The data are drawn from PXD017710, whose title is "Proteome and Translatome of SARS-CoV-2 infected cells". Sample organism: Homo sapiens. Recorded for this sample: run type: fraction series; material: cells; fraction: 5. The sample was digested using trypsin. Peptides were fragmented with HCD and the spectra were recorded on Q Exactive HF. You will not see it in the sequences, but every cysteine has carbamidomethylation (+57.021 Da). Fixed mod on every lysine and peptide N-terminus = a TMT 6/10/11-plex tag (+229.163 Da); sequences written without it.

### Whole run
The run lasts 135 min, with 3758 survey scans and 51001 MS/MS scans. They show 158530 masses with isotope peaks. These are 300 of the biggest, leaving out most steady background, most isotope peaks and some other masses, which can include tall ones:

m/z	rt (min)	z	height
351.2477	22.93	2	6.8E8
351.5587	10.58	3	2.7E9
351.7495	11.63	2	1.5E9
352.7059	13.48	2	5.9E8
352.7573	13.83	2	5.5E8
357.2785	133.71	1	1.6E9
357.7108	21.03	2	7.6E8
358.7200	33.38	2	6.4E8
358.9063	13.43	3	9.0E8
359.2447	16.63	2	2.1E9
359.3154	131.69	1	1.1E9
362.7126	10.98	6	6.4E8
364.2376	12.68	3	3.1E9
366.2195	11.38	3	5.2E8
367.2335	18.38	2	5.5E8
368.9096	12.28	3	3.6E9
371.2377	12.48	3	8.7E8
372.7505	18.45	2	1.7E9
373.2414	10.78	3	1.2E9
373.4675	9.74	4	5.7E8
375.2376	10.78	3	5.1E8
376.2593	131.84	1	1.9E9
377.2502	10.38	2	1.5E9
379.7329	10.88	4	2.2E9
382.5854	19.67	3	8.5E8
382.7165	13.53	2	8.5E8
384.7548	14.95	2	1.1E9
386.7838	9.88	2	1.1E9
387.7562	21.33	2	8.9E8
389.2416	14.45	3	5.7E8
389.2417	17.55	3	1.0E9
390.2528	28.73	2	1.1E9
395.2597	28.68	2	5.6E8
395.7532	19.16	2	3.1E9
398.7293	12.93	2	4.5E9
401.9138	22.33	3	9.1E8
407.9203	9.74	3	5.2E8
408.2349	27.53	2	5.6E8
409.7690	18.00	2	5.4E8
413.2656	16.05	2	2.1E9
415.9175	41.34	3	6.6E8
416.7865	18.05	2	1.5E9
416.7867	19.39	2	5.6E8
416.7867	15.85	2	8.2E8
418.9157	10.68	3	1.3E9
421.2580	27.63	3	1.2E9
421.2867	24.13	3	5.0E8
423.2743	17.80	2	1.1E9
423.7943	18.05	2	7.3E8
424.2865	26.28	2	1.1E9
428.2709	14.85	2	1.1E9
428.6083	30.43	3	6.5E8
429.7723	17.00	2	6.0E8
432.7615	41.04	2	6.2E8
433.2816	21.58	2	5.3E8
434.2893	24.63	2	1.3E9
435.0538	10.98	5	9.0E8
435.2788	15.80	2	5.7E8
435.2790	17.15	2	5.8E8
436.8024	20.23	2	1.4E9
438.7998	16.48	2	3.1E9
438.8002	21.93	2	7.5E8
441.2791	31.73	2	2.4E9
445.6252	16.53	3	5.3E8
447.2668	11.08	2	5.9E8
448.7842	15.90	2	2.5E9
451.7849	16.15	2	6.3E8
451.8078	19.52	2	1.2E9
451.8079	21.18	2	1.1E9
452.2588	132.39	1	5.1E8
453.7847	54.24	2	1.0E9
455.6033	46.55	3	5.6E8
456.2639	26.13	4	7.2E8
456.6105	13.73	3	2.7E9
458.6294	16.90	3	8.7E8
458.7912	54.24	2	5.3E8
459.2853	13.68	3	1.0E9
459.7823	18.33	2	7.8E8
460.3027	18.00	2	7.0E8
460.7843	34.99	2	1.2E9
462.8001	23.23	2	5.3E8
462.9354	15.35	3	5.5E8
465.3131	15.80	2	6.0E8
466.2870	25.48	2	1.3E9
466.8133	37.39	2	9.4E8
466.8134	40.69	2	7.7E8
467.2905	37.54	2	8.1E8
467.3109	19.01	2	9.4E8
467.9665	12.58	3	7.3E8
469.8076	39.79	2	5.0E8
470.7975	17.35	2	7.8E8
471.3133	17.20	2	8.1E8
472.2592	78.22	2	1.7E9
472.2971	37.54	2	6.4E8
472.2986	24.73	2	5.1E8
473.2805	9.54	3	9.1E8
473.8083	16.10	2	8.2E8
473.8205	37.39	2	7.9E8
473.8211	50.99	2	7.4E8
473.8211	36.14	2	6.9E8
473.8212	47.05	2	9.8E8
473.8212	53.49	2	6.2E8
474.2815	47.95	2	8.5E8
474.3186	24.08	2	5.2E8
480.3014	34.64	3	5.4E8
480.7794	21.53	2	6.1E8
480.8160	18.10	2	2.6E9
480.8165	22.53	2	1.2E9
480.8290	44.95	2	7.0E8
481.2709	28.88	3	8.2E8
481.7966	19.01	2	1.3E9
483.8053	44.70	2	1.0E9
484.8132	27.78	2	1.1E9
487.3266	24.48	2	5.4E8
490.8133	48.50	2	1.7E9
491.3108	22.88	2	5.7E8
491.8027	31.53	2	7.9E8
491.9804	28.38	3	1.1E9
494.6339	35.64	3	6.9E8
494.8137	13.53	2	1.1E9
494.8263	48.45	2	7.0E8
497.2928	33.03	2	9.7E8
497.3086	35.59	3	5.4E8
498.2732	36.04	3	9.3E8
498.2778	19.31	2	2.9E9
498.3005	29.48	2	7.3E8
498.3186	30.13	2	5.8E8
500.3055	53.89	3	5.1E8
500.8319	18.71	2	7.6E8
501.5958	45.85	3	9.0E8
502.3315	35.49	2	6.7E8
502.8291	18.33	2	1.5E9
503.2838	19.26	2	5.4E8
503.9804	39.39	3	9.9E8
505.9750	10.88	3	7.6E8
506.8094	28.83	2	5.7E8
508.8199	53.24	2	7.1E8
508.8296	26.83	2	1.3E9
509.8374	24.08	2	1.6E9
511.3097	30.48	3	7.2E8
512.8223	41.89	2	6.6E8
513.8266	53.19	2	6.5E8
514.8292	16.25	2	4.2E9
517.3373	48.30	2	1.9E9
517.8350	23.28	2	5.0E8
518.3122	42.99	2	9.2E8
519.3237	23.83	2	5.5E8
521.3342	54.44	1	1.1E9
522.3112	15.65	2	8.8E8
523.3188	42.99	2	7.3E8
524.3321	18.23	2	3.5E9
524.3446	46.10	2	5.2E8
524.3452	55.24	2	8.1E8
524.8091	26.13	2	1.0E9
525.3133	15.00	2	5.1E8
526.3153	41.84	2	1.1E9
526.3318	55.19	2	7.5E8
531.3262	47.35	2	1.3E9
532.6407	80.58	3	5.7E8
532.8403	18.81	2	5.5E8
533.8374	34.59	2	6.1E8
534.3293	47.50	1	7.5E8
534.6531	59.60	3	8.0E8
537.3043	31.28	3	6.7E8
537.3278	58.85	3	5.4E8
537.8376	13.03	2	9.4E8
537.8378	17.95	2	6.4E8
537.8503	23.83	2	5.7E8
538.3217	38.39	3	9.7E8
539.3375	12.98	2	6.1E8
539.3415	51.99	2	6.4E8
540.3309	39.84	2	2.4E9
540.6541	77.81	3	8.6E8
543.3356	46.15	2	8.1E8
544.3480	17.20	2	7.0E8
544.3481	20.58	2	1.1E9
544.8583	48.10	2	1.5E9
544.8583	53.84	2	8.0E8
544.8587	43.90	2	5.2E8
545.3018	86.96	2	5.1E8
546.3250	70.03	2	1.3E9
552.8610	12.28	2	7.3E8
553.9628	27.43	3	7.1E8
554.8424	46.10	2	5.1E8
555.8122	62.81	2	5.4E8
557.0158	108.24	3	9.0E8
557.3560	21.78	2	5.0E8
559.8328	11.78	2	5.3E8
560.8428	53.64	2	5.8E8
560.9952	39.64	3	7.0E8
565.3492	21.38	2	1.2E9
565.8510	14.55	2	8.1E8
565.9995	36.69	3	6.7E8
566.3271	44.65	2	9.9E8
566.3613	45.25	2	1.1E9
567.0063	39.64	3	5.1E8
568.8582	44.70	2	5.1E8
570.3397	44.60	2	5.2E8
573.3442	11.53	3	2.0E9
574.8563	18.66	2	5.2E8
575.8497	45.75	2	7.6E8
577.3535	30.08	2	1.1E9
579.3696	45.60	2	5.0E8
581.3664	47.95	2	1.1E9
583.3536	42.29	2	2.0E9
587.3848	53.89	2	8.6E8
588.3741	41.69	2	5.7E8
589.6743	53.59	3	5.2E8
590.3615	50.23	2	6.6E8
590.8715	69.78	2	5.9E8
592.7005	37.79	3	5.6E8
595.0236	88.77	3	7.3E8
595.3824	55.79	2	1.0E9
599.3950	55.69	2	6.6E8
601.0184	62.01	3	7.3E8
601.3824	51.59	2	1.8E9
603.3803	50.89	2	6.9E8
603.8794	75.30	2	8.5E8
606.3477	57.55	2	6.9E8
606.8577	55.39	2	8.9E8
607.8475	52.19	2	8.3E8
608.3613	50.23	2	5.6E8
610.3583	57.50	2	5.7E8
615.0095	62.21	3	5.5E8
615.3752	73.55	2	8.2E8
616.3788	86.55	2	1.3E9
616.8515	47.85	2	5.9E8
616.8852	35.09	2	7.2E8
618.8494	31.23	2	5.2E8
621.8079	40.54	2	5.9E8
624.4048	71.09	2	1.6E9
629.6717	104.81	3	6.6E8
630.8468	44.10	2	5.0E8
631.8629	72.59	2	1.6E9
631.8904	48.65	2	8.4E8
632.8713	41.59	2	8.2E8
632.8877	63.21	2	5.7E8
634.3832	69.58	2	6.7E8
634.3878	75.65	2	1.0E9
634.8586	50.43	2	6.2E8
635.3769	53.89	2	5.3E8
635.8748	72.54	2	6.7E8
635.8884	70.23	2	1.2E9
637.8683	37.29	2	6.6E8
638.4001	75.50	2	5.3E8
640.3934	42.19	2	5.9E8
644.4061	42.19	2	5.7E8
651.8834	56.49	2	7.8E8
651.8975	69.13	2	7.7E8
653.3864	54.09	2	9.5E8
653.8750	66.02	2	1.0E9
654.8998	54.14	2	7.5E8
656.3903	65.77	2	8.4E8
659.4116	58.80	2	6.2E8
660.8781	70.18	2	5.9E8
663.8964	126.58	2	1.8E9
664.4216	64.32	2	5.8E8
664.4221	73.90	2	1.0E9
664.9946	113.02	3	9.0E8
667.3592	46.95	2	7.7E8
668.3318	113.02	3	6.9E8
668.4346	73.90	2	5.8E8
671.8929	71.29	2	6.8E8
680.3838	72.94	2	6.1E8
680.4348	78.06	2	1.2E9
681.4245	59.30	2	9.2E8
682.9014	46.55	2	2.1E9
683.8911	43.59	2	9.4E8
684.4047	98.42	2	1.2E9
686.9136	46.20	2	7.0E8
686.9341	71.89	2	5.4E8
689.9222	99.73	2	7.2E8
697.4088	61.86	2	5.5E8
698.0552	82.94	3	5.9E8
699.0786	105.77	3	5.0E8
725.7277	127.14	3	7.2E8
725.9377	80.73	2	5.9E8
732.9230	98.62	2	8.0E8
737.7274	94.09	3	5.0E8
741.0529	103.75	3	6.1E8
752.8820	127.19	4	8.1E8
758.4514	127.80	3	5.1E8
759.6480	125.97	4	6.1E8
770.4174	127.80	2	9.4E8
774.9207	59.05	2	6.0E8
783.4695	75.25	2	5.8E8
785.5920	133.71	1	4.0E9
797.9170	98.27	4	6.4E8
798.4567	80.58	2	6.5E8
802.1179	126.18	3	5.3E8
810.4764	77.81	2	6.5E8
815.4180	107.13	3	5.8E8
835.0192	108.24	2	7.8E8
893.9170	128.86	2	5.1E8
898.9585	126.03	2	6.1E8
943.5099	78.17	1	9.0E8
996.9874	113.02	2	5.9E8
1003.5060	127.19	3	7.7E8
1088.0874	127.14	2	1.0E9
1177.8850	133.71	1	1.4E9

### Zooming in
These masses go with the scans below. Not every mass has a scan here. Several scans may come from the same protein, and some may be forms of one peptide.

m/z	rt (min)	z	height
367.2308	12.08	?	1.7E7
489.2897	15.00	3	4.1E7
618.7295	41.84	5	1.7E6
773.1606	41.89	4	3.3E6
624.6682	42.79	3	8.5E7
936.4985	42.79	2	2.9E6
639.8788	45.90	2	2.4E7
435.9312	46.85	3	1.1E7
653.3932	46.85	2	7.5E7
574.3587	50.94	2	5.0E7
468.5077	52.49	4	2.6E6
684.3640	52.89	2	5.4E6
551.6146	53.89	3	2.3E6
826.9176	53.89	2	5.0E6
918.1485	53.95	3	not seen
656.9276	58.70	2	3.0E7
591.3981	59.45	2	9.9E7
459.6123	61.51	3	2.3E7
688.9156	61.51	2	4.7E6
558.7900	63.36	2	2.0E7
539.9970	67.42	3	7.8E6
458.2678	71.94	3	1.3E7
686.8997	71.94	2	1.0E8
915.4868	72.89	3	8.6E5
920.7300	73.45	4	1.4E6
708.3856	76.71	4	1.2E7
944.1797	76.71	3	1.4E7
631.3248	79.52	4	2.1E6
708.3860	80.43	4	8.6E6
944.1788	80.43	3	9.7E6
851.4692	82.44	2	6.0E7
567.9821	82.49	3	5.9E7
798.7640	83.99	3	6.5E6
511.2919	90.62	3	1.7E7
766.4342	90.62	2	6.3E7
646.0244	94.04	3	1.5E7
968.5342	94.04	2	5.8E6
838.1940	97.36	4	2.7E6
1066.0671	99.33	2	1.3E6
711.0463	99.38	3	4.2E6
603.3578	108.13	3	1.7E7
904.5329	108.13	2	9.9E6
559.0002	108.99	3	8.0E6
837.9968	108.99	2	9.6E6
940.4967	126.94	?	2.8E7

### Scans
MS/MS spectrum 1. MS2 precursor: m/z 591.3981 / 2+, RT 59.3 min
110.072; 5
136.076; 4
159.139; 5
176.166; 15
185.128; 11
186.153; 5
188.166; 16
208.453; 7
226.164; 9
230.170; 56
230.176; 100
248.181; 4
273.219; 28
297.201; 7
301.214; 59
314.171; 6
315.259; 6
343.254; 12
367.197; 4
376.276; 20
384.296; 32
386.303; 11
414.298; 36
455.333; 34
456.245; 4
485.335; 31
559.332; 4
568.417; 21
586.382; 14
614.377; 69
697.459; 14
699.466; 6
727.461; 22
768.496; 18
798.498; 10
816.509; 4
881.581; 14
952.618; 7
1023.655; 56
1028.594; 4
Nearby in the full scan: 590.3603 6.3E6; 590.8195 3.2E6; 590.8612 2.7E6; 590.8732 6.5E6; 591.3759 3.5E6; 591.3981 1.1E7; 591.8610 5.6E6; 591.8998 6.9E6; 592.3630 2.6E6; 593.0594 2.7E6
Peak annotations: none
Best match: unidentified

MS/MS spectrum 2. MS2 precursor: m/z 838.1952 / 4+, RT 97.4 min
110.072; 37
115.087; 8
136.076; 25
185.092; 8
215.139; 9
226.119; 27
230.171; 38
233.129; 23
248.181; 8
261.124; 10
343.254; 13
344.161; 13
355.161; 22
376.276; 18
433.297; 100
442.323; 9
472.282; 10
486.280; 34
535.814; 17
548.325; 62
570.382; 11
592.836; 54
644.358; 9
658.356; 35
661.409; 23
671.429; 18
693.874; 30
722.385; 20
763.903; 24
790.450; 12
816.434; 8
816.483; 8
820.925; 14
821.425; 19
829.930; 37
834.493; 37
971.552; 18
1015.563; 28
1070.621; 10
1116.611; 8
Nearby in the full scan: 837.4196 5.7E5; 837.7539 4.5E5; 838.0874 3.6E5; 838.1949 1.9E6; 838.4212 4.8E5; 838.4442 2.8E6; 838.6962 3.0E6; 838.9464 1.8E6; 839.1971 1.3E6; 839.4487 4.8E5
Peak annotations: {"433.297": "y2", "548.325": "y3", "592.836": "b8^2", "230.171": "intact tag", "110.072": "H immonium", "829.930": "b13^2", "834.493": "b5", "658.356": "b9^2", "486.280": "b6^2", "693.874": "b10^2", "1015.563": "y7", "226.119": "int. PQ", "136.076": "Y immonium", "763.903": "b12-H2O^2", "661.409": "y4", "233.129": "int. PY-CO", "355.161": "int. PQE", "722.385": "b11^2", "821.425": "b13-NH3^2", "376.276": "y1", "971.552": "b6", "671.429": "b4", "535.814": "b7^2", "820.925": "b13-H2O^2", "343.254": "b1", "790.450": "y5", "570.382": "b3", "1070.621": "b7", "261.124": "int. PY", "442.323": "b2", "215.139": "int. TI", "1116.611": "y8", "816.483": "b5-H2O"}
Best match: IVQTYHVNMAGTNPYTTITPQEIN(deam)GK
Confidence in the match: confident, 99%
Also possible: nothing close

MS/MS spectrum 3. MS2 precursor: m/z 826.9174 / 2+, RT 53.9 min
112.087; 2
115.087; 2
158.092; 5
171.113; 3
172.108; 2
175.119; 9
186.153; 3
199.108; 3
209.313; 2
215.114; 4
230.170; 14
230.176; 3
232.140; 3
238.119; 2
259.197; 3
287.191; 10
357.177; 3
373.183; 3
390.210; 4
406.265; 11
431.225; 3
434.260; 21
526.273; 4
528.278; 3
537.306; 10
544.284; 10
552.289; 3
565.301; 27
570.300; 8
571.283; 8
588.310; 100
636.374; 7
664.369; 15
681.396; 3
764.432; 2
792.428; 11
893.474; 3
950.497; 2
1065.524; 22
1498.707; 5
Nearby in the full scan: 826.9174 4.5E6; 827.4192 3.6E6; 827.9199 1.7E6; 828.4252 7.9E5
Peak annotations: {"588.310": "y6", "565.301": "b3", "1065.524": "b8", "434.260": "b2", "664.369": "b4", "230.170": "intact tag", "792.428": "b5", "406.265": "a2", "287.191": "b1", "537.306": "a3", "175.119": "y1", "571.283": "y6-NH3", "570.300": "y6-H2O", "636.374": "a4", "158.092": "y1-NH3", "390.210": "y4", "215.114": "y2-NH3", "373.183": "y4-NH3", "259.197": "a1", "893.474": "b6", "232.140": "y2", "199.108": "int. PT", "171.113": "int. PT-CO", "357.177": "int. PTGT", "950.497": "b7", "764.432": "a5", "112.087": "R-NH3 immonium"}
Best match: GFMVQTGDPTGTGR
Confidence in the match: confident, 99%
Also possible: nothing close

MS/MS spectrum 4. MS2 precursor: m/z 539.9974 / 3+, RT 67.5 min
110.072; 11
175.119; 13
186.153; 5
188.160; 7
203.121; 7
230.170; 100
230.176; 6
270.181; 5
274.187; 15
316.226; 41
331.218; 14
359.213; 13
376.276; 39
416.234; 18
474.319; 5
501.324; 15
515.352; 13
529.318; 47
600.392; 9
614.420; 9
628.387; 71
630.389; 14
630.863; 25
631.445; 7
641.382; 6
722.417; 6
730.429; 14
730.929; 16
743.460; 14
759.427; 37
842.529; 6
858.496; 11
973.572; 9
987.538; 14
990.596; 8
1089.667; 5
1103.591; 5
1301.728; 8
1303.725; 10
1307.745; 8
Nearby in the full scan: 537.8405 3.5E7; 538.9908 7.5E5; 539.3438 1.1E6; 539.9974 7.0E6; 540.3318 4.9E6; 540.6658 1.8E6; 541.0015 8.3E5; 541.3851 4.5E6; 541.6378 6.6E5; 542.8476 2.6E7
Peak annotations: {"230.170": "intact tag", "628.387": "b4", "529.318": "b3", "316.226": "y3^2", "376.276": "y1", "759.427": "b5", "416.234": "b2", "501.324": "a3", "743.460": "y4-NH3", "987.538": "b7", "331.218": "a1", "630.389": "y9^2", "515.352": "y2-NH3", "359.213": "b1", "858.496": "b6", "614.420": "y3-NH3", "600.392": "a4", "973.572": "y6-NH3", "990.596": "y6", "631.445": "y3", "842.529": "y5-NH3", "1089.667": "y7", "270.181": "int. GLV"}
Best match: EGLVMVEVRK
Confidence in the match: confident, 99%
Also possible: nothing close

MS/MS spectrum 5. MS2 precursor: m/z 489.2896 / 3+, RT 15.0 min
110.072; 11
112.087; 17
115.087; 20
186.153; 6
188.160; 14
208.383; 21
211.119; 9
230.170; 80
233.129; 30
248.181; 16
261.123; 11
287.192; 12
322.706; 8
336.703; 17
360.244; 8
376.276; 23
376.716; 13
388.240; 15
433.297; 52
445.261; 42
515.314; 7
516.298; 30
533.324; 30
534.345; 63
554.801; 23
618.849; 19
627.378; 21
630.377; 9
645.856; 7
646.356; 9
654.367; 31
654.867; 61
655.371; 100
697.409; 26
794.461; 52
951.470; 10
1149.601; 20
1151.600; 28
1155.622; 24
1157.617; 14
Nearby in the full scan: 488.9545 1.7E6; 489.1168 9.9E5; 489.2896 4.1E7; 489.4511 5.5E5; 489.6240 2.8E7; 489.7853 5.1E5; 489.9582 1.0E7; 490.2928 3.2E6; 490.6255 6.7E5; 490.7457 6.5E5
Peak annotations: {"655.371": "b5-NH3", "230.170": "intact tag", "534.345": "y3", "794.461": "y5", "433.297": "y2", "445.261": "b3", "233.129": "int. PY-CO", "516.298": "b4", "697.409": "y4", "376.276": "y1", "336.703": "b5^2", "112.087": "R-NH3 immonium", "388.240": "b2", "376.716": "b6-NH3^2", "287.192": "b1", "261.123": "int. PY", "360.244": "a2"}
Best match: GTGARPYTGK
Confidence in the match: confident, 99%
Also possible: nothing close

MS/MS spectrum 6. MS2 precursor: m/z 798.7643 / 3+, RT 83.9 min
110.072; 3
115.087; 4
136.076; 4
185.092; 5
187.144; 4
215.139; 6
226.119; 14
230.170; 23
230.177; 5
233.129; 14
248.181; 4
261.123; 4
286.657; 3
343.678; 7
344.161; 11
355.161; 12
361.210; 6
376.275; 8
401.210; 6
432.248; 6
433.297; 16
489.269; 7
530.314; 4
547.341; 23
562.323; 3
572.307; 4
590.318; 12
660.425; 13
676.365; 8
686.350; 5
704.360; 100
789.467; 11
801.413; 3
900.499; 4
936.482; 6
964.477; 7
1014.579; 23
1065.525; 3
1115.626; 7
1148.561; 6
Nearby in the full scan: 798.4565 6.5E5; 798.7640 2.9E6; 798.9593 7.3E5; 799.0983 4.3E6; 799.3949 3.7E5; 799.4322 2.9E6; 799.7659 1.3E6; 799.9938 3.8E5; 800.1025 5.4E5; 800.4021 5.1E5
Peak annotations: {"704.360": "b5", "547.341": "y3", "230.170": "intact tag", "1014.579": "y7", "433.297": "y2", "226.119": "int. PQ", "233.129": "int. PY-CO", "660.425": "y4", "355.161": "int. PQE", "590.318": "b4", "789.467": "y5", "676.365": "a5", "376.275": "y1", "489.269": "b3", "1115.626": "y8", "964.477": "b7", "432.248": "b2", "361.210": "b1", "1148.561": "b9-H2O", "215.139": "int. TI", "936.482": "a7", "686.350": "b5-H2O", "572.307": "b4-H2O", "187.144": "int. TI-CO", "261.123": "int. PY", "900.499": "y6-NH3", "136.076": "Y immonium", "530.314": "y3-NH3", "562.323": "a4", "1065.525": "b8", "801.413": "b6"}
Best match: MAGTNPYTTITPQEINGK
Confidence in the match: confident, 99%
Also possible: nothing close

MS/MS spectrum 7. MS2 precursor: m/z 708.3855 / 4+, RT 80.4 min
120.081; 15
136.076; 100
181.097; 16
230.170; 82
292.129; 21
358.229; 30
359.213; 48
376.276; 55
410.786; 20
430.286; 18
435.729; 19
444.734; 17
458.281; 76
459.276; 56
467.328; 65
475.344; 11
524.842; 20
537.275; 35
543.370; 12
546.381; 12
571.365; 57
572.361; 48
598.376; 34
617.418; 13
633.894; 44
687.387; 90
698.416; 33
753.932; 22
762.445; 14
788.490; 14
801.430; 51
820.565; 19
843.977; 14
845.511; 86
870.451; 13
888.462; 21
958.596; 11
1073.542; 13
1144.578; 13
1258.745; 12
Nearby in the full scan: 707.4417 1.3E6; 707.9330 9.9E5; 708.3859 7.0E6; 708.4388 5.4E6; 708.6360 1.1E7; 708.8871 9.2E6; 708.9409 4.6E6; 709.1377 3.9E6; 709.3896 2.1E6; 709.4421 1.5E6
Peak annotations: {"136.076": "Y immonium", "687.387": "b4", "230.170": "intact tag", "467.328": "y4^2", "459.276": "b2", "376.276": "y1", "801.430": "b5", "572.361": "b3", "633.894": "y7^2", "598.376": "y6^2", "698.416": "y8^2", "358.229": "b1", "753.932": "y9-NH3^2", "292.129": "int. YQ", "888.462": "b6", "524.842": "y5^2", "410.786": "y3^2", "820.565": "y3", "120.081": "F immonium", "843.977": "y10^2", "762.445": "y9^2", "1144.578": "b9", "870.451": "b6-H2O", "1073.542": "b8"}
Best match: QTIDNSQGAYQEAFDISKK
Confidence in the match: confident, 99%
Also possible: nothing close
Looks chimeric with: EVIPMAAVK, 2+, precursor 708.44. Ions: b2 458.281, y2 475.344, y3 546.381, b3 571.365, y4 617.418, y6 845.511, y7 958.596

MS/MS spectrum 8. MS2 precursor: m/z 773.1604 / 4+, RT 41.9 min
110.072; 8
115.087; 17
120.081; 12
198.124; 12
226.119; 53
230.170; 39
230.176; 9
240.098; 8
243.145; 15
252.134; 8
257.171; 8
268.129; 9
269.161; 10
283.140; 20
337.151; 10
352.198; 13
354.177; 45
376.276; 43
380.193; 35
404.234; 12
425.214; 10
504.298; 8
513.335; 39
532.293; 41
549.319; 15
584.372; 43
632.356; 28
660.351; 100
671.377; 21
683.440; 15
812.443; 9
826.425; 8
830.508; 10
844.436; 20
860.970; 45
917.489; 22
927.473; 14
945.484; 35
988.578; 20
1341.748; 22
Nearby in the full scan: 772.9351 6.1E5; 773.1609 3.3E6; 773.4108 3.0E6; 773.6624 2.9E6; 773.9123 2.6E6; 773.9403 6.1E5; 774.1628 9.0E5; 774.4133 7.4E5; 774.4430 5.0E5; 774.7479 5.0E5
Peak annotations: {"660.351": "b4", "226.119": "int. QP", "860.970": "y14^2", "354.177": "int. QQP", "584.372": "y3", "376.276": "y1", "532.293": "b3", "513.335": "y2", "230.170": "intact tag", "945.484": "b7", "380.193": "int. PPGQ", "632.356": "a4", "917.489": "a7", "1341.748": "y10", "671.377": "y10^2", "283.140": "int. PGQ", "988.578": "y7", "844.436": "b6", "683.440": "y4", "927.473": "b7-H2O", "404.234": "b2", "120.081": "F immonium", "198.124": "int. QP-CO", "830.508": "y5", "425.214": "int. PQQA", "812.443": "y13^2", "826.425": "b6-H2O", "257.171": "y2^2", "110.072": "H immonium", "252.134": "int. PPG", "504.298": "a3"}
Best match: SSQQPSTPQQAPPGQPQQGTFVAHK
Confidence in the match: confident, 99%
Also possible: nothing close

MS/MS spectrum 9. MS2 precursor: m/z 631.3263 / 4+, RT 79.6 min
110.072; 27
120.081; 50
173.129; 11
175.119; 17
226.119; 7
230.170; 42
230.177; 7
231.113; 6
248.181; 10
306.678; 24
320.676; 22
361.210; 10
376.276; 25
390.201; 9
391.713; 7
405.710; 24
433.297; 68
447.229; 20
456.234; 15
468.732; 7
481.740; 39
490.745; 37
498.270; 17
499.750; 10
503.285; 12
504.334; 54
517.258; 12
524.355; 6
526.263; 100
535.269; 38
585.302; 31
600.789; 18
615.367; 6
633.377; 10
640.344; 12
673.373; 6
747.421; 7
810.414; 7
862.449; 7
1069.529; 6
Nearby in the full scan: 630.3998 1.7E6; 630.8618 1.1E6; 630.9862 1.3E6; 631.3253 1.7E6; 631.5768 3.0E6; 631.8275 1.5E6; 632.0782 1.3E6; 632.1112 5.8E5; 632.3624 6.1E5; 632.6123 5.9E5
Peak annotations: {"526.263": "b8-H2O^2", "433.297": "y2", "504.334": "y3", "120.081": "F immonium", "230.170": "intact tag", "535.269": "b8^2", "490.745": "b7-H2O^2", "585.302": "b3", "110.072": "H immonium", "376.276": "y1", "405.710": "b5^2", "447.229": "b6-H2O^2", "600.789": "b9^2", "498.270": "b2", "456.234": "b6^2", "361.210": "b1", "633.377": "y4", "499.750": "b7^2", "747.421": "y5", "226.119": "int. PQ", "862.449": "y6", "810.414": "b5", "615.367": "y4-H2O", "1069.529": "b8"}
Best match: MHSPQTSAMLFTVDNEAGK
Confidence in the match: confident, 99%
Also possible: nothing close

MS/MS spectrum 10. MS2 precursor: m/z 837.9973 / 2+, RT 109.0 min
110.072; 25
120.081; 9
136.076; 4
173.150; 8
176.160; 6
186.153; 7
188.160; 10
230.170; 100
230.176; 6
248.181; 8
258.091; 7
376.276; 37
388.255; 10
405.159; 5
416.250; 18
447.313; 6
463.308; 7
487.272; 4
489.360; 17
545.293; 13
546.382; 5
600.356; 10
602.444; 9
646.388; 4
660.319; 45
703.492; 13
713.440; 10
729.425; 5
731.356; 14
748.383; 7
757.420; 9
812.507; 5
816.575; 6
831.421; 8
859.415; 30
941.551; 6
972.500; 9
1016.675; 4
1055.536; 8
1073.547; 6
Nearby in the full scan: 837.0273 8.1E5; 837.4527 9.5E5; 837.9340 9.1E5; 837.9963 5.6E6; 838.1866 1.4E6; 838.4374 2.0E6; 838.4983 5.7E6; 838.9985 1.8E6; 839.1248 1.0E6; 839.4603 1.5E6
Peak annotations: {"230.170": "intact tag", "660.319": "b3", "376.276": "y1", "859.415": "b5", "416.250": "b1", "489.360": "y2", "731.356": "b4", "703.492": "y4", "545.293": "b2", "388.255": "a1", "602.444": "y3", "972.500": "b6", "831.421": "a5", "1055.536": "b7-H2O", "1073.547": "b7", "816.575": "y5"}
Best match: WEDAQITLLK
Confidence in the match: confident, 99%
Also possible: nothing close

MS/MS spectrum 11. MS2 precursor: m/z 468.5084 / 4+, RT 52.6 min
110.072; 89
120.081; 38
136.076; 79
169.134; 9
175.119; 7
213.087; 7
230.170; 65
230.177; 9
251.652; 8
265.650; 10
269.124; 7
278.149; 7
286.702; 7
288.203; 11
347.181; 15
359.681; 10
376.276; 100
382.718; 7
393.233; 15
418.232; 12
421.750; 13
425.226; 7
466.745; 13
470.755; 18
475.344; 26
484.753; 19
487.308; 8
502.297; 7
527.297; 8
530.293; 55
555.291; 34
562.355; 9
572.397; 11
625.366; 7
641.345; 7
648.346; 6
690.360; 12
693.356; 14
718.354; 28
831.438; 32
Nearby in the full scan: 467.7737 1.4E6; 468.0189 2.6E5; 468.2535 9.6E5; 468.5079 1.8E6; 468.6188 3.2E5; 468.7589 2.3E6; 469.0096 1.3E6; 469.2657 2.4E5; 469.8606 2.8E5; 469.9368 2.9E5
Peak annotations: {"376.276": "y1", "110.072": "H immonium", "136.076": "Y immonium", "230.170": "intact tag", "555.291": "b3", "831.438": "b5", "718.354": "b4", "475.344": "y2", "484.753": "b6^2", "418.232": "b2", "690.360": "a4", "572.397": "y3", "359.681": "b4^2", "527.297": "a3", "278.149": "b3^2", "286.702": "y3^2"}
Best match: GMHYLHMEAPVK
Confidence in the match: confident, 99%
Also possible: nothing close

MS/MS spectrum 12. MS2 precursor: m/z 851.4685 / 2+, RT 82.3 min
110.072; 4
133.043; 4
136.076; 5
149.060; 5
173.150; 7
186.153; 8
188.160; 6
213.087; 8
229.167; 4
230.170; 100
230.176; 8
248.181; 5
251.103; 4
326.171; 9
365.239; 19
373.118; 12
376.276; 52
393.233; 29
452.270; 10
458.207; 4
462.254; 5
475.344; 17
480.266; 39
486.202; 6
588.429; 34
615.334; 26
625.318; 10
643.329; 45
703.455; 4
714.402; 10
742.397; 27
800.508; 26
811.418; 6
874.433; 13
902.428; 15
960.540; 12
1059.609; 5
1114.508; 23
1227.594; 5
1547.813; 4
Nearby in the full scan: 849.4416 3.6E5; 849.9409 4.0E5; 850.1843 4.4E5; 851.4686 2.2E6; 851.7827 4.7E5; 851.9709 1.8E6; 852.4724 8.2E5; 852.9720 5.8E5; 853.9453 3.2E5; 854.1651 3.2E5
Peak annotations: {"230.170": "intact tag", "376.276": "y1", "643.329": "b3", "480.266": "b2", "588.429": "y3", "393.233": "b1", "742.397": "b4", "800.508": "y5", "615.334": "a3", "1114.508": "b7", "365.239": "a1", "475.344": "y2", "902.428": "b5", "874.433": "a5", "373.118": "int. CPD", "960.540": "y6", "452.270": "a2", "714.402": "a4", "625.318": "b3-H2O", "326.171": "int. PDL", "213.087": "int. PD", "486.202": "int. CPDL", "136.076": "Y immonium", "1059.609": "y7", "1227.594": "b8", "462.254": "b2-H2O", "251.103": "int. SY", "133.043": "C(cam) immonium", "703.455": "y4"}
Best match: YSYVCPDLVK
Confidence in the match: confident, 99%
Also possible: nothing close

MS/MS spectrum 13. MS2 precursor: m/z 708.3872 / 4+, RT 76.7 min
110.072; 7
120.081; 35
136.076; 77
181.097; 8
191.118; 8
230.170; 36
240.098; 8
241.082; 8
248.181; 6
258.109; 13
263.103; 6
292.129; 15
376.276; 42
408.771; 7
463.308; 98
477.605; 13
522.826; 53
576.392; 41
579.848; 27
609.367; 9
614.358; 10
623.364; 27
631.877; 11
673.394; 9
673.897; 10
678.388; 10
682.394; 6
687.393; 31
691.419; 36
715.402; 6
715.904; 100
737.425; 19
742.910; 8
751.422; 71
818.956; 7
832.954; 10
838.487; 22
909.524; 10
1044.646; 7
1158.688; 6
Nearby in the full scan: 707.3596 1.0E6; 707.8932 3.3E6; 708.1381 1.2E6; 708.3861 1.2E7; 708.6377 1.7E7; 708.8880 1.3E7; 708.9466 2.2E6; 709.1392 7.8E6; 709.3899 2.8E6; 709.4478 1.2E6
Peak annotations: {"715.904": "b9^2", "463.308": "y2", "136.076": "Y immonium", "751.422": "b10^2", "522.826": "b5^2", "376.276": "y1", "576.392": "y3", "230.170": "intact tag", "691.419": "y4", "120.081": "F immonium", "687.393": "b8^2", "579.848": "b6^2", "623.364": "b7^2", "838.487": "y5", "292.129": "int. YQ", "258.109": "int. QE", "614.358": "b7-H2O^2", "832.954": "b11^2", "909.524": "y6", "678.388": "b8-H2O^2", "742.910": "b10-NH3^2", "240.098": "int. QE-H2O", "1044.646": "b5", "408.771": "b3^2", "263.103": "int. FD", "1158.688": "b6"}
Best match: KQTIDNSQGAYQEAFDISK
Confidence in the match: confident, 99%
Also possible: nothing close

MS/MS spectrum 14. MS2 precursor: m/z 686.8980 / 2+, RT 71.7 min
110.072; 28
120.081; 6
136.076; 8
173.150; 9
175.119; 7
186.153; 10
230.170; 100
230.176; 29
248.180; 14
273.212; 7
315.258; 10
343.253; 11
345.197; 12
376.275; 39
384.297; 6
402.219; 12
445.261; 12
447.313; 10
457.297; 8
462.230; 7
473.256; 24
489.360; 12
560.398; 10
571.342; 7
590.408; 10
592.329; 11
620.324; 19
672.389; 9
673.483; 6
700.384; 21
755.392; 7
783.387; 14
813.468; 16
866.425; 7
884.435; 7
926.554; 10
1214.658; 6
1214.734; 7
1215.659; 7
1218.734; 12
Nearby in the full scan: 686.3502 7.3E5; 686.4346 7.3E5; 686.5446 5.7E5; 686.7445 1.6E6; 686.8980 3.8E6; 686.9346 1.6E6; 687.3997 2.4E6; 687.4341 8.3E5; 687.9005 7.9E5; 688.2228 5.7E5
Peak annotations: {"230.170": "intact tag", "376.275": "y1", "473.256": "b3", "620.324": "b4", "783.387": "b5", "402.219": "b2", "489.360": "y2", "345.197": "b1", "445.261": "a3", "592.329": "a4", "590.408": "y3", "136.076": "Y immonium", "884.435": "b6", "755.392": "a5", "866.425": "b6-H2O", "120.081": "F immonium"}
Best match: DGAFYTLK
Confidence in the match: confident, 99%
Also possible: nothing close
Looks chimeric with: LNNELLAK, 2+, precursor 686.93. Ions: y2 447.313, b2 457.297, y3 560.398, b3 571.342, y4 673.483, b4 700.384, b5 813.468, b6 926.554

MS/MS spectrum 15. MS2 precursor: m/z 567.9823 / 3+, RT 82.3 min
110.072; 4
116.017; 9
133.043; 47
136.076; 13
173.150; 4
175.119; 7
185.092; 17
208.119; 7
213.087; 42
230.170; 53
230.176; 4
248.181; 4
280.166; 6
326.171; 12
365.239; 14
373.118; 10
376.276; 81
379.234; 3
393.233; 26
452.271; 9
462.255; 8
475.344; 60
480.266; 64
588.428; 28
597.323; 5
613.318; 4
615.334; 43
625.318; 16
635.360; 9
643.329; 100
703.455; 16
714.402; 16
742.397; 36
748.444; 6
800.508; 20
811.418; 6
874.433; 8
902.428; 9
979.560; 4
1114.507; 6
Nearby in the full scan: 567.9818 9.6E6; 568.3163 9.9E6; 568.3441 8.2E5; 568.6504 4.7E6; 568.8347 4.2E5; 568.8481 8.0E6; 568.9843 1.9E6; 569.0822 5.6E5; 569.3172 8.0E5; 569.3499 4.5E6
Same neutral mass as scan 12, at another charge and at about the same time. Recurring here: scan 12's b4, b5, b7, y1, y2, y3, y4 and y5.
Peak annotations: {"643.329": "b3", "376.276": "y1", "480.266": "b2", "475.344": "y2", "230.170": "intact tag", "133.043": "C(cam) immonium", "615.334": "a3", "213.087": "int. PD", "742.397": "b4", "588.428": "y3", "393.233": "b1", "800.508": "y5", "185.092": "int. PD-CO", "625.318": "b3-H2O", "703.455": "y4", "714.402": "a4", "365.239": "a1", "136.076": "Y immonium", "326.171": "int. PDL", "373.118": "int. CPD", "902.428": "b5", "452.271": "a2", "874.433": "a5", "462.255": "b2-H2O", "1114.507": "b7"}
Best match: YSYVCPDLVK
Confidence in the match: confident, 99%
Also possible: nothing close

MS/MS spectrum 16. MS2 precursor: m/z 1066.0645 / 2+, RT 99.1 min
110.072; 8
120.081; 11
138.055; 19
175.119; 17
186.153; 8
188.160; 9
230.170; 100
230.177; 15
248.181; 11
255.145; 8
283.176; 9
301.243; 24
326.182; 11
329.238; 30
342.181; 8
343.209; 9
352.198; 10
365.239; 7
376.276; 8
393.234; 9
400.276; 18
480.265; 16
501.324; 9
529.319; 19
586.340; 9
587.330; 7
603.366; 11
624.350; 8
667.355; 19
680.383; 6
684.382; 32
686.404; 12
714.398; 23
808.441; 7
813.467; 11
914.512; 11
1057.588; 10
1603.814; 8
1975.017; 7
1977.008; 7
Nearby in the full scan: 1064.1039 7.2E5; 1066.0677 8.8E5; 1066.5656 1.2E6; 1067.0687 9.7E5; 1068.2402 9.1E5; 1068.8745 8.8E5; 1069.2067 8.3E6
Peak annotations: {"230.170": "intact tag", "684.382": "y6", "329.238": "b1", "301.243": "a1", "714.398": "b5", "667.355": "y6-NH3", "529.319": "b3", "400.276": "b2", "175.119": "y1", "686.404": "a5", "914.512": "b7", "326.182": "y3-NH3", "120.081": "F immonium", "813.467": "b6", "1057.588": "y9", "586.340": "b4", "343.209": "y3", "501.324": "a3", "342.181": "int. PPF", "587.330": "y5"}
Best match: VAEGQVTCPYLPPFPAR
Confidence in the match: confident, 99%
Also possible: nothing close

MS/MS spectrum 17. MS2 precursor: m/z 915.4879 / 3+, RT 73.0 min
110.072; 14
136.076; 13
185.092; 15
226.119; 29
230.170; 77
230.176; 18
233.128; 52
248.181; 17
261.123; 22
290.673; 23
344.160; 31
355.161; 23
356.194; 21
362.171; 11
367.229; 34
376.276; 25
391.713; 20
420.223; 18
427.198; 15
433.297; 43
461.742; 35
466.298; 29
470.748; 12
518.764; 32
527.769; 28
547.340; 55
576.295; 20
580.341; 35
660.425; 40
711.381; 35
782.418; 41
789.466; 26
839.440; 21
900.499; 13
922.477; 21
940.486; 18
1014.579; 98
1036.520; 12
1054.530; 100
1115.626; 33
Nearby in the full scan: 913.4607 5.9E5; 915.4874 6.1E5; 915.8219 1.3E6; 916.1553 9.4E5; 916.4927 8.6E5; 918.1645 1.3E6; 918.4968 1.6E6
Compared with scan 6, this peptide measures about 350.17 Da heavier. Shared peaks include that scan's y1, y2, y3, y4, y5, y7 and y8. Shifted by that mass: that scan's b1 to 711.381 (b4 here), b2 to 782.418 (b5 here), b3 to 839.440 (b6 here), b4 to 940.486 (b7 here), b5 to 1054.530 (b8 here).
Peak annotations: {"1054.530": "b8", "1014.579": "y7", "230.170": "intact tag", "547.340": "y3", "233.128": "int. PY-CO", "433.297": "y2", "782.418": "b5", "660.425": "y4", "461.742": "b7-H2O^2", "580.341": "b3", "711.381": "b4", "367.229": "b1", "1115.626": "y8", "518.764": "b8-H2O^2", "344.160": "int. PYT-H2O", "226.119": "int. PQ", "466.298": "b2", "527.769": "b8^2", "789.466": "y5", "376.276": "y1", "290.673": "b3^2", "355.161": "int. PQE", "261.123": "int. PY", "922.477": "b7-H2O", "356.194": "b4^2", "839.440": "b6", "391.713": "b5^2", "576.295": "b9^2", "420.223": "b6^2", "940.486": "b7", "110.072": "H immonium", "900.499": "y6-NH3", "136.076": "Y immonium", "470.748": "b7^2", "1036.520": "b8-H2O", "362.171": "int. PYT"}
Best match: HVNMAGTNPYTTITPQEINGK
Confidence in the match: confident, 99%
Also possible: nothing close

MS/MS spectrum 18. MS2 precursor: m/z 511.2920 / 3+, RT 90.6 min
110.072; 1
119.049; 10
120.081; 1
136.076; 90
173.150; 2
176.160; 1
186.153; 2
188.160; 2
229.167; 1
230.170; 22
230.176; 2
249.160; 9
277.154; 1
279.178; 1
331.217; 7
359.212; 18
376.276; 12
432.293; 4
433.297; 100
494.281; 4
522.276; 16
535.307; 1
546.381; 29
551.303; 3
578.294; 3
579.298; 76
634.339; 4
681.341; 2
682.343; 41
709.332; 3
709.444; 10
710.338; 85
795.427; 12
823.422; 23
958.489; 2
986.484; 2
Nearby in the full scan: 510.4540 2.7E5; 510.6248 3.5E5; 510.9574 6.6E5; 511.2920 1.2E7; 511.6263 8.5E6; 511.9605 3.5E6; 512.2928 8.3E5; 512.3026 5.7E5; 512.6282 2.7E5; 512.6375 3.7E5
Peak annotations: {"433.297": "y2", "136.076": "Y immonium", "710.338": "b4", "579.298": "b3", "682.343": "a4", "546.381": "y3", "823.422": "b5", "230.170": "intact tag", "359.212": "b1", "522.276": "b2", "376.276": "y1", "795.427": "a5", "709.444": "y4", "249.160": "int. IY-CO", "331.217": "a1", "494.281": "a2", "551.303": "a3", "986.484": "b6", "958.489": "a6", "277.154": "int. IY"}
Best match: EYGMIYLGK
Confidence in the match: confident, 99%
Also possible: nothing close

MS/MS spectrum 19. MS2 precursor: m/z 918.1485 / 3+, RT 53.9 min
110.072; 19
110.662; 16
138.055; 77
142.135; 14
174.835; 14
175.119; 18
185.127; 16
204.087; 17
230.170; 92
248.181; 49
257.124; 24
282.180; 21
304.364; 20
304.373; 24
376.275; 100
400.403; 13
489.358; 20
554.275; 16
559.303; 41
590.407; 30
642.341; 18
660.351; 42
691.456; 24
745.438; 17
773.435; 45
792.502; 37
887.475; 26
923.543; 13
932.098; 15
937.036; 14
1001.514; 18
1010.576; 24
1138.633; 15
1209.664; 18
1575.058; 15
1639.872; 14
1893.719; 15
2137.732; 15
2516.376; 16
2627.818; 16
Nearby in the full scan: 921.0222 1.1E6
Peak annotations: {"376.275": "y1", "230.170": "intact tag", "773.435": "b5", "660.351": "b4", "559.303": "b3", "792.502": "y5", "590.407": "y3", "887.475": "b6", "257.124": "int. QQ", "691.456": "y4", "1010.576": "y7", "489.358": "y2", "642.341": "b4-H2O", "1001.514": "b7", "1209.664": "y9", "745.438": "a5", "1138.633": "y8", "923.543": "y6"}
Best match: NTNTINNGTQQQAQSMTTTIK
Confidence in the match: confident, 99%
Also possible: nothing close

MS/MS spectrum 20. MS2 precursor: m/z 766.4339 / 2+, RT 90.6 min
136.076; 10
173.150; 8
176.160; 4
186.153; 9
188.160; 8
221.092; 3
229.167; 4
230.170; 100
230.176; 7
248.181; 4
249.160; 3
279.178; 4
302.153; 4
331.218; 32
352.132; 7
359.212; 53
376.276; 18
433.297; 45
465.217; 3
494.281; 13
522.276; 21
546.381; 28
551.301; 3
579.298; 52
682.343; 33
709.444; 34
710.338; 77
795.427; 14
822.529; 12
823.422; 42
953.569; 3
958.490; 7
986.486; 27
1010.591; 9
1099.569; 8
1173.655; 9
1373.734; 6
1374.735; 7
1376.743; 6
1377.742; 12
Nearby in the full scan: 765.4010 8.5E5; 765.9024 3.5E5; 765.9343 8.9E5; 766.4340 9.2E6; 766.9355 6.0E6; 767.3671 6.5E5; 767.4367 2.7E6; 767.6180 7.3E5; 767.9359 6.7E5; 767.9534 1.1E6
The same neutral mass as scan 18, in a different charge state and at about the same time. Shared peaks include that scan's b3, b4, b5, b6, y1, y2, y3 and y4.
Peak annotations: {"230.170": "intact tag", "710.338": "b4", "359.212": "b1", "579.298": "b3", "433.297": "y2", "823.422": "b5", "709.444": "y4", "682.343": "a4", "331.218": "a1", "546.381": "y3", "986.486": "b6", "522.276": "b2", "376.276": "y1", "795.427": "a5", "494.281": "a2", "822.529": "y5", "136.076": "Y immonium", "1173.655": "y8", "1010.591": "y7", "1099.569": "b7", "352.132": "int. YGM", "958.490": "a6", "302.153": "int. GMI", "465.217": "int. YGMI", "953.569": "y6", "551.301": "a3", "221.092": "int. YG"}
Best match: EYGMIYLGK
Confidence in the match: confident, 99%
Also possible: nothing close

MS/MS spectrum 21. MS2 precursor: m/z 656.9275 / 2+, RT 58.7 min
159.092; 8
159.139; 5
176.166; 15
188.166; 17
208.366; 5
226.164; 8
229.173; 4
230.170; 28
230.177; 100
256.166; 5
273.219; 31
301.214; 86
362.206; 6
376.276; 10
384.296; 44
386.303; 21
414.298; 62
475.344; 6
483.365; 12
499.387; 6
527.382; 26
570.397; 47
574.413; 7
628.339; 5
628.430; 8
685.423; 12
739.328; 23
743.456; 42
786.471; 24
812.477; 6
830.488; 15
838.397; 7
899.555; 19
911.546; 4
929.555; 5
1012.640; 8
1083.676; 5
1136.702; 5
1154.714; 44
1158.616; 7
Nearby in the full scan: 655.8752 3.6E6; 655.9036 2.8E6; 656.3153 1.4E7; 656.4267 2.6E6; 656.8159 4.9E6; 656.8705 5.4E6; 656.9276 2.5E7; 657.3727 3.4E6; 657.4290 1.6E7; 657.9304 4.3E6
Peak annotations: none
Best match: unknown

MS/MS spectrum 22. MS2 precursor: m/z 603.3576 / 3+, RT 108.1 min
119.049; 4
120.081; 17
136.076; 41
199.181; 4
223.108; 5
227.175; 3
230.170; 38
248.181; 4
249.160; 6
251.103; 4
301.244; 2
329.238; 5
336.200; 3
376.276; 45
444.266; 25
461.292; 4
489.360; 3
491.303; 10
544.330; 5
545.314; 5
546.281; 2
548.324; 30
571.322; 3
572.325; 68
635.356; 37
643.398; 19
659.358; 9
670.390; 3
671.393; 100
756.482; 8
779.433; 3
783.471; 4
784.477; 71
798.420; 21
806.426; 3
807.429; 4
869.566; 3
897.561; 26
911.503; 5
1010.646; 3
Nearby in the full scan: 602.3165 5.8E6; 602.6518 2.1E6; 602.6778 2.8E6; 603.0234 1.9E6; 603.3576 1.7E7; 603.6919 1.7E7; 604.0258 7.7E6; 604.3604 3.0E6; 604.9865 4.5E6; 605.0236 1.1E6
Peak annotations: {"671.393": "b4", "784.477": "b5", "572.325": "b3", "376.276": "y1", "136.076": "Y immonium", "230.170": "intact tag", "635.356": "y4", "548.324": "y3", "897.561": "b6", "444.266": "b2", "798.420": "y5", "643.398": "a4", "491.303": "y2", "756.482": "a5", "911.503": "y6", "329.238": "b1", "544.330": "a3", "223.108": "int. YS-CO", "199.181": "int. II-CO", "251.103": "int. YS", "1010.646": "b7", "227.175": "int. II", "869.566": "a6", "301.244": "a1"}
Best match: VDQVIILYSGDK
Confidence in the match: confident, 99%
Also possible: nothing close

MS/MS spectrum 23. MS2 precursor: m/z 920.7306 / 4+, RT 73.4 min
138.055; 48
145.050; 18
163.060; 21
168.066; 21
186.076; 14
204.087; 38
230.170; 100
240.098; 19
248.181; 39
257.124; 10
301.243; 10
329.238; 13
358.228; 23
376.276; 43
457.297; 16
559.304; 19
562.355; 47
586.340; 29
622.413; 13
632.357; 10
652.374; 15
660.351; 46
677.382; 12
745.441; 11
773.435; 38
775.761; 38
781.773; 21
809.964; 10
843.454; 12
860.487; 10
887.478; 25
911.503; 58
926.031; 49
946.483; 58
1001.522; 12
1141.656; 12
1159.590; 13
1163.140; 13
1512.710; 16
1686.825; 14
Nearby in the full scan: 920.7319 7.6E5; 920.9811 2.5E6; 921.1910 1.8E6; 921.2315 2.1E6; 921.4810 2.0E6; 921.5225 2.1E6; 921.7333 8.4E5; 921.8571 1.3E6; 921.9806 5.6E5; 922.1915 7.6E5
Against scan 19, the neutral mass is about 927.47 Da heavier. Shared peaks include that scan's b3, b4, b5, b6, b7 and y1.
Peak annotations: {"230.170": "intact tag", "946.483": "y6", "562.355": "y2", "660.351": "b4", "376.276": "y1", "773.435": "b5", "887.478": "b6", "559.304": "b3", "652.374": "y7^2", "1159.590": "b9", "677.382": "y3", "1001.522": "b7", "745.441": "a5", "809.964": "y10^2", "632.357": "a4", "860.487": "y11^2"}
Best match: NTNTINNGTQQQAQSMTTTIKPGDDWK
Confidence in the match: confident, 99%
Also possible: nothing close

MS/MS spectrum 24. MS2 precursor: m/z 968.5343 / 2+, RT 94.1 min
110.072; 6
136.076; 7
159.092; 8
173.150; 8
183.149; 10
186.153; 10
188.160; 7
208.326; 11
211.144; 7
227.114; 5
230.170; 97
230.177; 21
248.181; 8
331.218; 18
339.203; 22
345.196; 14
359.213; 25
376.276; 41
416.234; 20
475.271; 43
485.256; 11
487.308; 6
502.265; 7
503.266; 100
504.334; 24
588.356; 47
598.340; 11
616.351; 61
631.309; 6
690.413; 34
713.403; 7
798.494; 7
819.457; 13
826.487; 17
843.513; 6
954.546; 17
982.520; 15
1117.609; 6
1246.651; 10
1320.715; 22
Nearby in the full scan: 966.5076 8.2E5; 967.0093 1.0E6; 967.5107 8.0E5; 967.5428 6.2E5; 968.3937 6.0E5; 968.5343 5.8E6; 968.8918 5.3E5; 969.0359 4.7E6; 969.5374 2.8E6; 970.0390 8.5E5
Peak annotations: {"503.266": "b3", "230.170": "intact tag", "616.351": "b4", "588.356": "a4", "475.271": "a3", "376.276": "y1", "690.413": "y3", "359.213": "b1", "504.334": "y2", "1320.715": "y8", "339.203": "int. PLQ", "416.234": "b2", "331.218": "a1", "954.546": "b7", "826.487": "b6", "982.520": "y5", "819.457": "y4", "485.256": "b3-H2O", "598.340": "b4-H2O", "183.149": "int. LP-CO", "1246.651": "b9", "159.092": "W immonium", "136.076": "Y immonium", "713.403": "b5", "211.144": "int. LP", "502.265": "int. PLQY", "798.494": "a6", "631.309": "int. PLQYE", "1117.609": "b8", "487.308": "y2-NH3"}
Best match: EGSLPLQYEWQK
Confidence in the match: confident, 99%
Also possible: nothing close

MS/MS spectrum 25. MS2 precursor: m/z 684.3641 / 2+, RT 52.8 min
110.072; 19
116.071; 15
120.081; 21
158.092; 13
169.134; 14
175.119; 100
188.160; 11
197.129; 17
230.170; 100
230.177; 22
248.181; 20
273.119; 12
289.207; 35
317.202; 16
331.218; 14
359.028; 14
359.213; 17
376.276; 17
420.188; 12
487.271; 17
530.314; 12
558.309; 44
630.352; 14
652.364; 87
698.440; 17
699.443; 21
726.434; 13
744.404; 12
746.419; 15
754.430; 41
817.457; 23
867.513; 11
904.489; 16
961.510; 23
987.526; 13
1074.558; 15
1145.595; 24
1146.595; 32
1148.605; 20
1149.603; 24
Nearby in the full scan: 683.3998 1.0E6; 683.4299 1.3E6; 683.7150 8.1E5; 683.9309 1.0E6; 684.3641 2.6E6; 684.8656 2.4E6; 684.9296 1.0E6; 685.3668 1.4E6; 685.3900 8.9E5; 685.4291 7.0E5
Peak annotations: {"175.119": "y1", "230.170": "intact tag", "652.364": "precursor-CH4SO^2", "558.309": "b4-CH4SO", "754.430": "b6-CH4SO", "289.207": "a1", "817.457": "y7", "120.081": "F immonium", "487.271": "b3-CH4SO", "904.489": "y8", "317.202": "b1", "746.419": "y6", "158.092": "y1-NH3", "987.526": "y9-CH4SO", "273.119": "y2-NH3", "420.188": "y3-NH3", "867.513": "b7-CH4SO"}
Best match: SM(ox)SAPVIFDR
Confidence in the match: confident, 99%
Also possible: nothing close

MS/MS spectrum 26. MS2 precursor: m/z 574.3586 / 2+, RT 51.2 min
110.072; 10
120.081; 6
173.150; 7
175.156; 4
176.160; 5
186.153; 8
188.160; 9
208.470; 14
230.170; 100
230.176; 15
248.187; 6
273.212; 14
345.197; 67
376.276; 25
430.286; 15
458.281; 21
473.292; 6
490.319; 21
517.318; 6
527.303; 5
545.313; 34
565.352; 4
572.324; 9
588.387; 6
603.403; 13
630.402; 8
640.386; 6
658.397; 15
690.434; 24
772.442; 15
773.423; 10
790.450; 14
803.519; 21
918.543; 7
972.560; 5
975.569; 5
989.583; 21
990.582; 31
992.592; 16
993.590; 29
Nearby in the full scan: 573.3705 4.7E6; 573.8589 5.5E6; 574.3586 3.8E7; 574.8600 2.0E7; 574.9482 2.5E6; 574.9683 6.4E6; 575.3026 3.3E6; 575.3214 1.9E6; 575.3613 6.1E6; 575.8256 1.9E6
Peak annotations: none
Best match: no peptide assigned

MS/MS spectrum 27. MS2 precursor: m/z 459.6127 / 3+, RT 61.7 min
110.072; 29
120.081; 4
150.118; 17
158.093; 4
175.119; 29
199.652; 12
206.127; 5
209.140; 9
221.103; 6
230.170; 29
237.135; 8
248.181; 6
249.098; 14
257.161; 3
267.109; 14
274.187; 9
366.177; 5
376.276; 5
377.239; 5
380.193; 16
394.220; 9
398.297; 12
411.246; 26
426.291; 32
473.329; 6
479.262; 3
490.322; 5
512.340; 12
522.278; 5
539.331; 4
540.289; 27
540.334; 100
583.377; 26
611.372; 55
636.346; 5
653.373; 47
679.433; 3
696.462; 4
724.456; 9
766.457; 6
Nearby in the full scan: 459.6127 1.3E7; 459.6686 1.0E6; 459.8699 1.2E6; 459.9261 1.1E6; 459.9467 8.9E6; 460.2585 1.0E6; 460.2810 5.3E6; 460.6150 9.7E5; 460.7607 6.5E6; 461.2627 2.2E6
Peak annotations: {"540.334": "b3", "611.372": "b4", "653.373": "y5", "426.291": "b2", "175.119": "y1", "230.170": "intact tag", "110.072": "H immonium", "540.289": "y4", "583.377": "a4", "411.246": "y3", "380.193": "int. IEH", "249.098": "int. EH-H2O", "267.109": "int. EH", "512.340": "a3", "398.297": "a2", "394.220": "y3-NH3", "274.187": "y2", "209.140": "int. HV-CO", "724.456": "b5", "237.135": "int. HV", "766.457": "y6", "366.177": "int. EHV", "206.127": "y3^2", "636.346": "y5-NH3", "522.278": "y4-H2O", "696.462": "a5", "158.093": "y1-NH3", "257.161": "y2-NH3", "479.262": "int. IEHV"}
Best match: PVNAIIEHVR
Confidence in the match: confident, 99%
Also possible: nothing close

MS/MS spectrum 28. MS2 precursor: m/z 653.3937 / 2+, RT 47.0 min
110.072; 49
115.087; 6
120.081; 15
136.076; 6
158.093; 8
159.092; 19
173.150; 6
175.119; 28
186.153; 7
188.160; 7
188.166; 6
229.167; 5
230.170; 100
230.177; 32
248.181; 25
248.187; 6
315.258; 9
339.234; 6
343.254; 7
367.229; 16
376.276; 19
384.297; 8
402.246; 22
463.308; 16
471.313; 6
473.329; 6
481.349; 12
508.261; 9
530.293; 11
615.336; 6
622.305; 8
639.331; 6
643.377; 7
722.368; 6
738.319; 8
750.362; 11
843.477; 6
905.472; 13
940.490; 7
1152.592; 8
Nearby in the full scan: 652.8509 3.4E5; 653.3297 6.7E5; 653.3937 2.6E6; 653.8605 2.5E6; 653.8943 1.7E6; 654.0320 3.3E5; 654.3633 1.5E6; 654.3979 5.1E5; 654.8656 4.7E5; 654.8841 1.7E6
Peak annotations: {"230.170": "intact tag", "376.276": "y1", "463.308": "y2", "315.258": "a1", "343.254": "b1", "471.313": "b2", "843.477": "b6"}
Best match: IQSLGDSK
Confidence in the match: probable, 90%
Also possible: nothing close
Looks chimeric with: HYLFDVQR, 2+, precursor 653.86. Ions: y1 175.119, y3 402.246, b2 530.293, b3 643.377, b5 905.472, y7 940.490

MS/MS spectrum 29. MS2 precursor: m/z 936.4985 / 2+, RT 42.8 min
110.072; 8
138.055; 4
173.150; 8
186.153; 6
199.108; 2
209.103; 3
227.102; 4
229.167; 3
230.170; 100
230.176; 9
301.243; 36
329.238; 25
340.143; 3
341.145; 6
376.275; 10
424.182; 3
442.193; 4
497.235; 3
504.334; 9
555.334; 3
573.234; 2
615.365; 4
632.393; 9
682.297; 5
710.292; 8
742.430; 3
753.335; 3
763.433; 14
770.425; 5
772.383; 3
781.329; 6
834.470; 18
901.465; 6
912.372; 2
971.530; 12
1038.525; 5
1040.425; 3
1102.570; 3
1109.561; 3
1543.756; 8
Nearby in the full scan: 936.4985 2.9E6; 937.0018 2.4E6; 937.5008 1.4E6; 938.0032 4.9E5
Peak annotations: {"230.170": "intact tag", "301.243": "a1", "329.238": "b1", "834.470": "y5", "763.433": "y4", "971.530": "y6", "376.275": "y1", "504.334": "y2", "632.393": "y3", "110.072": "H immonium", "1543.756": "y11", "710.292": "int. PENTMH", "341.145": "int. PEN", "901.465": "b6", "770.425": "b5", "1038.525": "b7", "615.365": "y3-NH3", "227.102": "int. PE", "442.193": "int. PENT", "555.334": "b3", "1102.570": "y7", "340.143": "int. MHA", "209.103": "int. HA", "1109.561": "b8", "742.430": "a5", "772.383": "y11^2", "199.108": "int. PE-CO", "573.234": "int. PENTM"}
Best match: VPENTMHAMQQK
Confidence in the match: confident, 99%
Also possible: nothing close

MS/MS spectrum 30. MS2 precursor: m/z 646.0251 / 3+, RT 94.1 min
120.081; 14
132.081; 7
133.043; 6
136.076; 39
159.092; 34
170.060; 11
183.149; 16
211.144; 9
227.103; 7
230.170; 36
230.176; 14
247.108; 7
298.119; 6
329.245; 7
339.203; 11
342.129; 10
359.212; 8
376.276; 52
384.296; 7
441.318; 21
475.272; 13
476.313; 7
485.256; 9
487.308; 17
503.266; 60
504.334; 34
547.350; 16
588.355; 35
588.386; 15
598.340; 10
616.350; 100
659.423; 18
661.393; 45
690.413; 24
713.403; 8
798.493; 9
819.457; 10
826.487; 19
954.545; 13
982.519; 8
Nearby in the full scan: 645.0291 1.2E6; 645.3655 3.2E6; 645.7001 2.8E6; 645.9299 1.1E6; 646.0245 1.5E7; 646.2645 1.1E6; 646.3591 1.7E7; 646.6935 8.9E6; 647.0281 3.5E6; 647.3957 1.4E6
Same neutral mass as scan 24, at another charge and at about the same time. Recurring here: that scan's b5, b6, b7, y1, y2, y3, y4 and y5.
Peak annotations: {"616.350": "b4", "503.266": "b3", "376.276": "y1", "136.076": "Y immonium", "230.170": "intact tag", "588.355": "a4", "504.334": "y2", "159.092": "W immonium", "690.413": "y3", "826.487": "b6", "487.308": "y2-NH3", "183.149": "int. LP-CO", "954.545": "b7", "475.272": "a3", "339.203": "int. PLQ", "819.457": "y4", "598.340": "b4-H2O", "798.493": "a6", "211.144": "int. LP", "485.256": "b3-H2O", "359.212": "b1", "982.519": "y5", "713.403": "b5"}
Best match: EGSLPLQYEWQK
Confidence in the match: confident, 99%
Also possible: nothing close

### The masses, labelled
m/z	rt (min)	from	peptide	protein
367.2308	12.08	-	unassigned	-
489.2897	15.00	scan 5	GTGARPYTGK	AARS1
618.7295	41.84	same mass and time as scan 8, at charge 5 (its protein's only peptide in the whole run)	SSQQPSTPQQAPPGQPQQGTFVAHK	ZC3H18 (rests on one peptide)
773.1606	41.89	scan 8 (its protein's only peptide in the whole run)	SSQQPSTPQQAPPGQPQQGTFVAHK	ZC3H18 (rests on one peptide)
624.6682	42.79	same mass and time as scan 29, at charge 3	VPENTMHAMQQK	ACTN1
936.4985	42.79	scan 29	VPENTMHAMQQK	ACTN1
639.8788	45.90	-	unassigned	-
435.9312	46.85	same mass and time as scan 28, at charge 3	IQSLGDSK	AARS1
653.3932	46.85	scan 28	IQSLGDSK	AARS1
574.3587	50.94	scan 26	unassigned	-
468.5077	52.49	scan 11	GMHYLHMEAPVK	MAP3K20 (or a close relative)
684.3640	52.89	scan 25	SM(ox)SAPVIFDR	SNX2
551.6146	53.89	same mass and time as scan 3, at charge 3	GFMVQTGDPTGTGR	PPIL3
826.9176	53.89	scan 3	GFMVQTGDPTGTGR	PPIL3
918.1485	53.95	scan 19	NTNTINNGTQQQAQSMTTTIK	DDX6
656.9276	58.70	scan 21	unassigned	-
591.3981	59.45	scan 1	unassigned	-
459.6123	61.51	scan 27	PVNAIIEHVR	SND1
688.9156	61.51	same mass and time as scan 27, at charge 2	PVNAIIEHVR	SND1
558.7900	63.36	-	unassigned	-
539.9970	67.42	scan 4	EGLVMVEVRK	SND1
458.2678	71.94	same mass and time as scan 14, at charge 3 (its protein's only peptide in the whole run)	DGAFYTLK	UGT1A1 (rests on one peptide)
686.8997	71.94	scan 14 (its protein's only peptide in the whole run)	DGAFYTLK	UGT1A1 (rests on one peptide)
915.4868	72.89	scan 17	HVNMAGTNPYTTITPQEINGK	ACTN1
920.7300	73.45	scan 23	NTNTINNGTQQQAQSMTTTIKPGDDWK	DDX6
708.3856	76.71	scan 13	KQTIDNSQGAYQEAFDISK	YWHAQ
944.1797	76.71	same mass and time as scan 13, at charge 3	KQTIDNSQGAYQEAFDISK	YWHAQ
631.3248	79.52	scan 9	MHSPQTSAMLFTVDNEAGK	AARS1
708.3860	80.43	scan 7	QTIDNSQGAYQEAFDISKK	YWHAQ
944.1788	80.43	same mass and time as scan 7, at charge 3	QTIDNSQGAYQEAFDISKK	YWHAQ
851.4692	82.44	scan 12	YSYVCPDLVK	ACTR3
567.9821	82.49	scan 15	YSYVCPDLVK	ACTR3
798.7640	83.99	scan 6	MAGTNPYTTITPQEINGK	ACTN1
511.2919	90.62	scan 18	EYGMIYLGK	SND1
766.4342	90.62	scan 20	EYGMIYLGK	SND1
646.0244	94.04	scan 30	EGSLPLQYEWQK	CXADR
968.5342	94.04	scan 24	EGSLPLQYEWQK	CXADR
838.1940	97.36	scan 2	IVQTYHVNMAGTNPYTTITPQEIN(deam)GK	ACTN1
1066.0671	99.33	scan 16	VAEGQVTCPYLPPFPAR	MRPL38
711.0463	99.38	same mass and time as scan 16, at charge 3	VAEGQVTCPYLPPFPAR	MRPL38
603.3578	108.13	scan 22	VDQVIILYSGDK	CXADR
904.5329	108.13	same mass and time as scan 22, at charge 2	VDQVIILYSGDK	CXADR
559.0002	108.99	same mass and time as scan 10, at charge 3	WEDAQITLLK	SNX2
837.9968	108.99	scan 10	WEDAQITLLK	SNX2
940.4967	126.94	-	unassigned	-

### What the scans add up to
- Scans 2, 6, 17 and 29: 4 peptides of Alpha-actinin-1 (ACTN1, P12814). These scans cover residues 301-312 and 578-603 of its 892 residues.
- Scans 4, 18, 20 and 27: 3 peptides of Staphylococcal nuclease domain-containing protein 1 (SND1, Q7KZF4). These scans cover residues 108-116, 194-203 and 858-867 of its 910 residues.
- Scans 5, 9 and 28: 3 peptides of Alanine--tRNA ligase, cytoplasmic (AARS1, P49588). These scans cover residues 273-282, 397-404 and 880-898 of its 968 residues.
- Scans 7 and 13: 2 peptides of 14-3-3 protein theta (YWHAQ, P27348). These scans cover residues 139-158 of its 245 residues.
- Scans 10 and 25: 2 peptides of Sorting nexin-2 (SNX2, O60749). These scans cover residues 117-126 and 417-426 of its 519 residues.
- Scans 19 and 23: 2 peptides of Probable ATP-dependent RNA helicase DDX6 (DDX6, P26196). These scans cover residues 47-73 of its 483 residues.
- Scans 22, 24 and 30: 2 peptides of Coxsackievirus and adenovirus receptor (CXADR, P78310). These scans cover residues 67-78 and 166-177 of its 365 residues.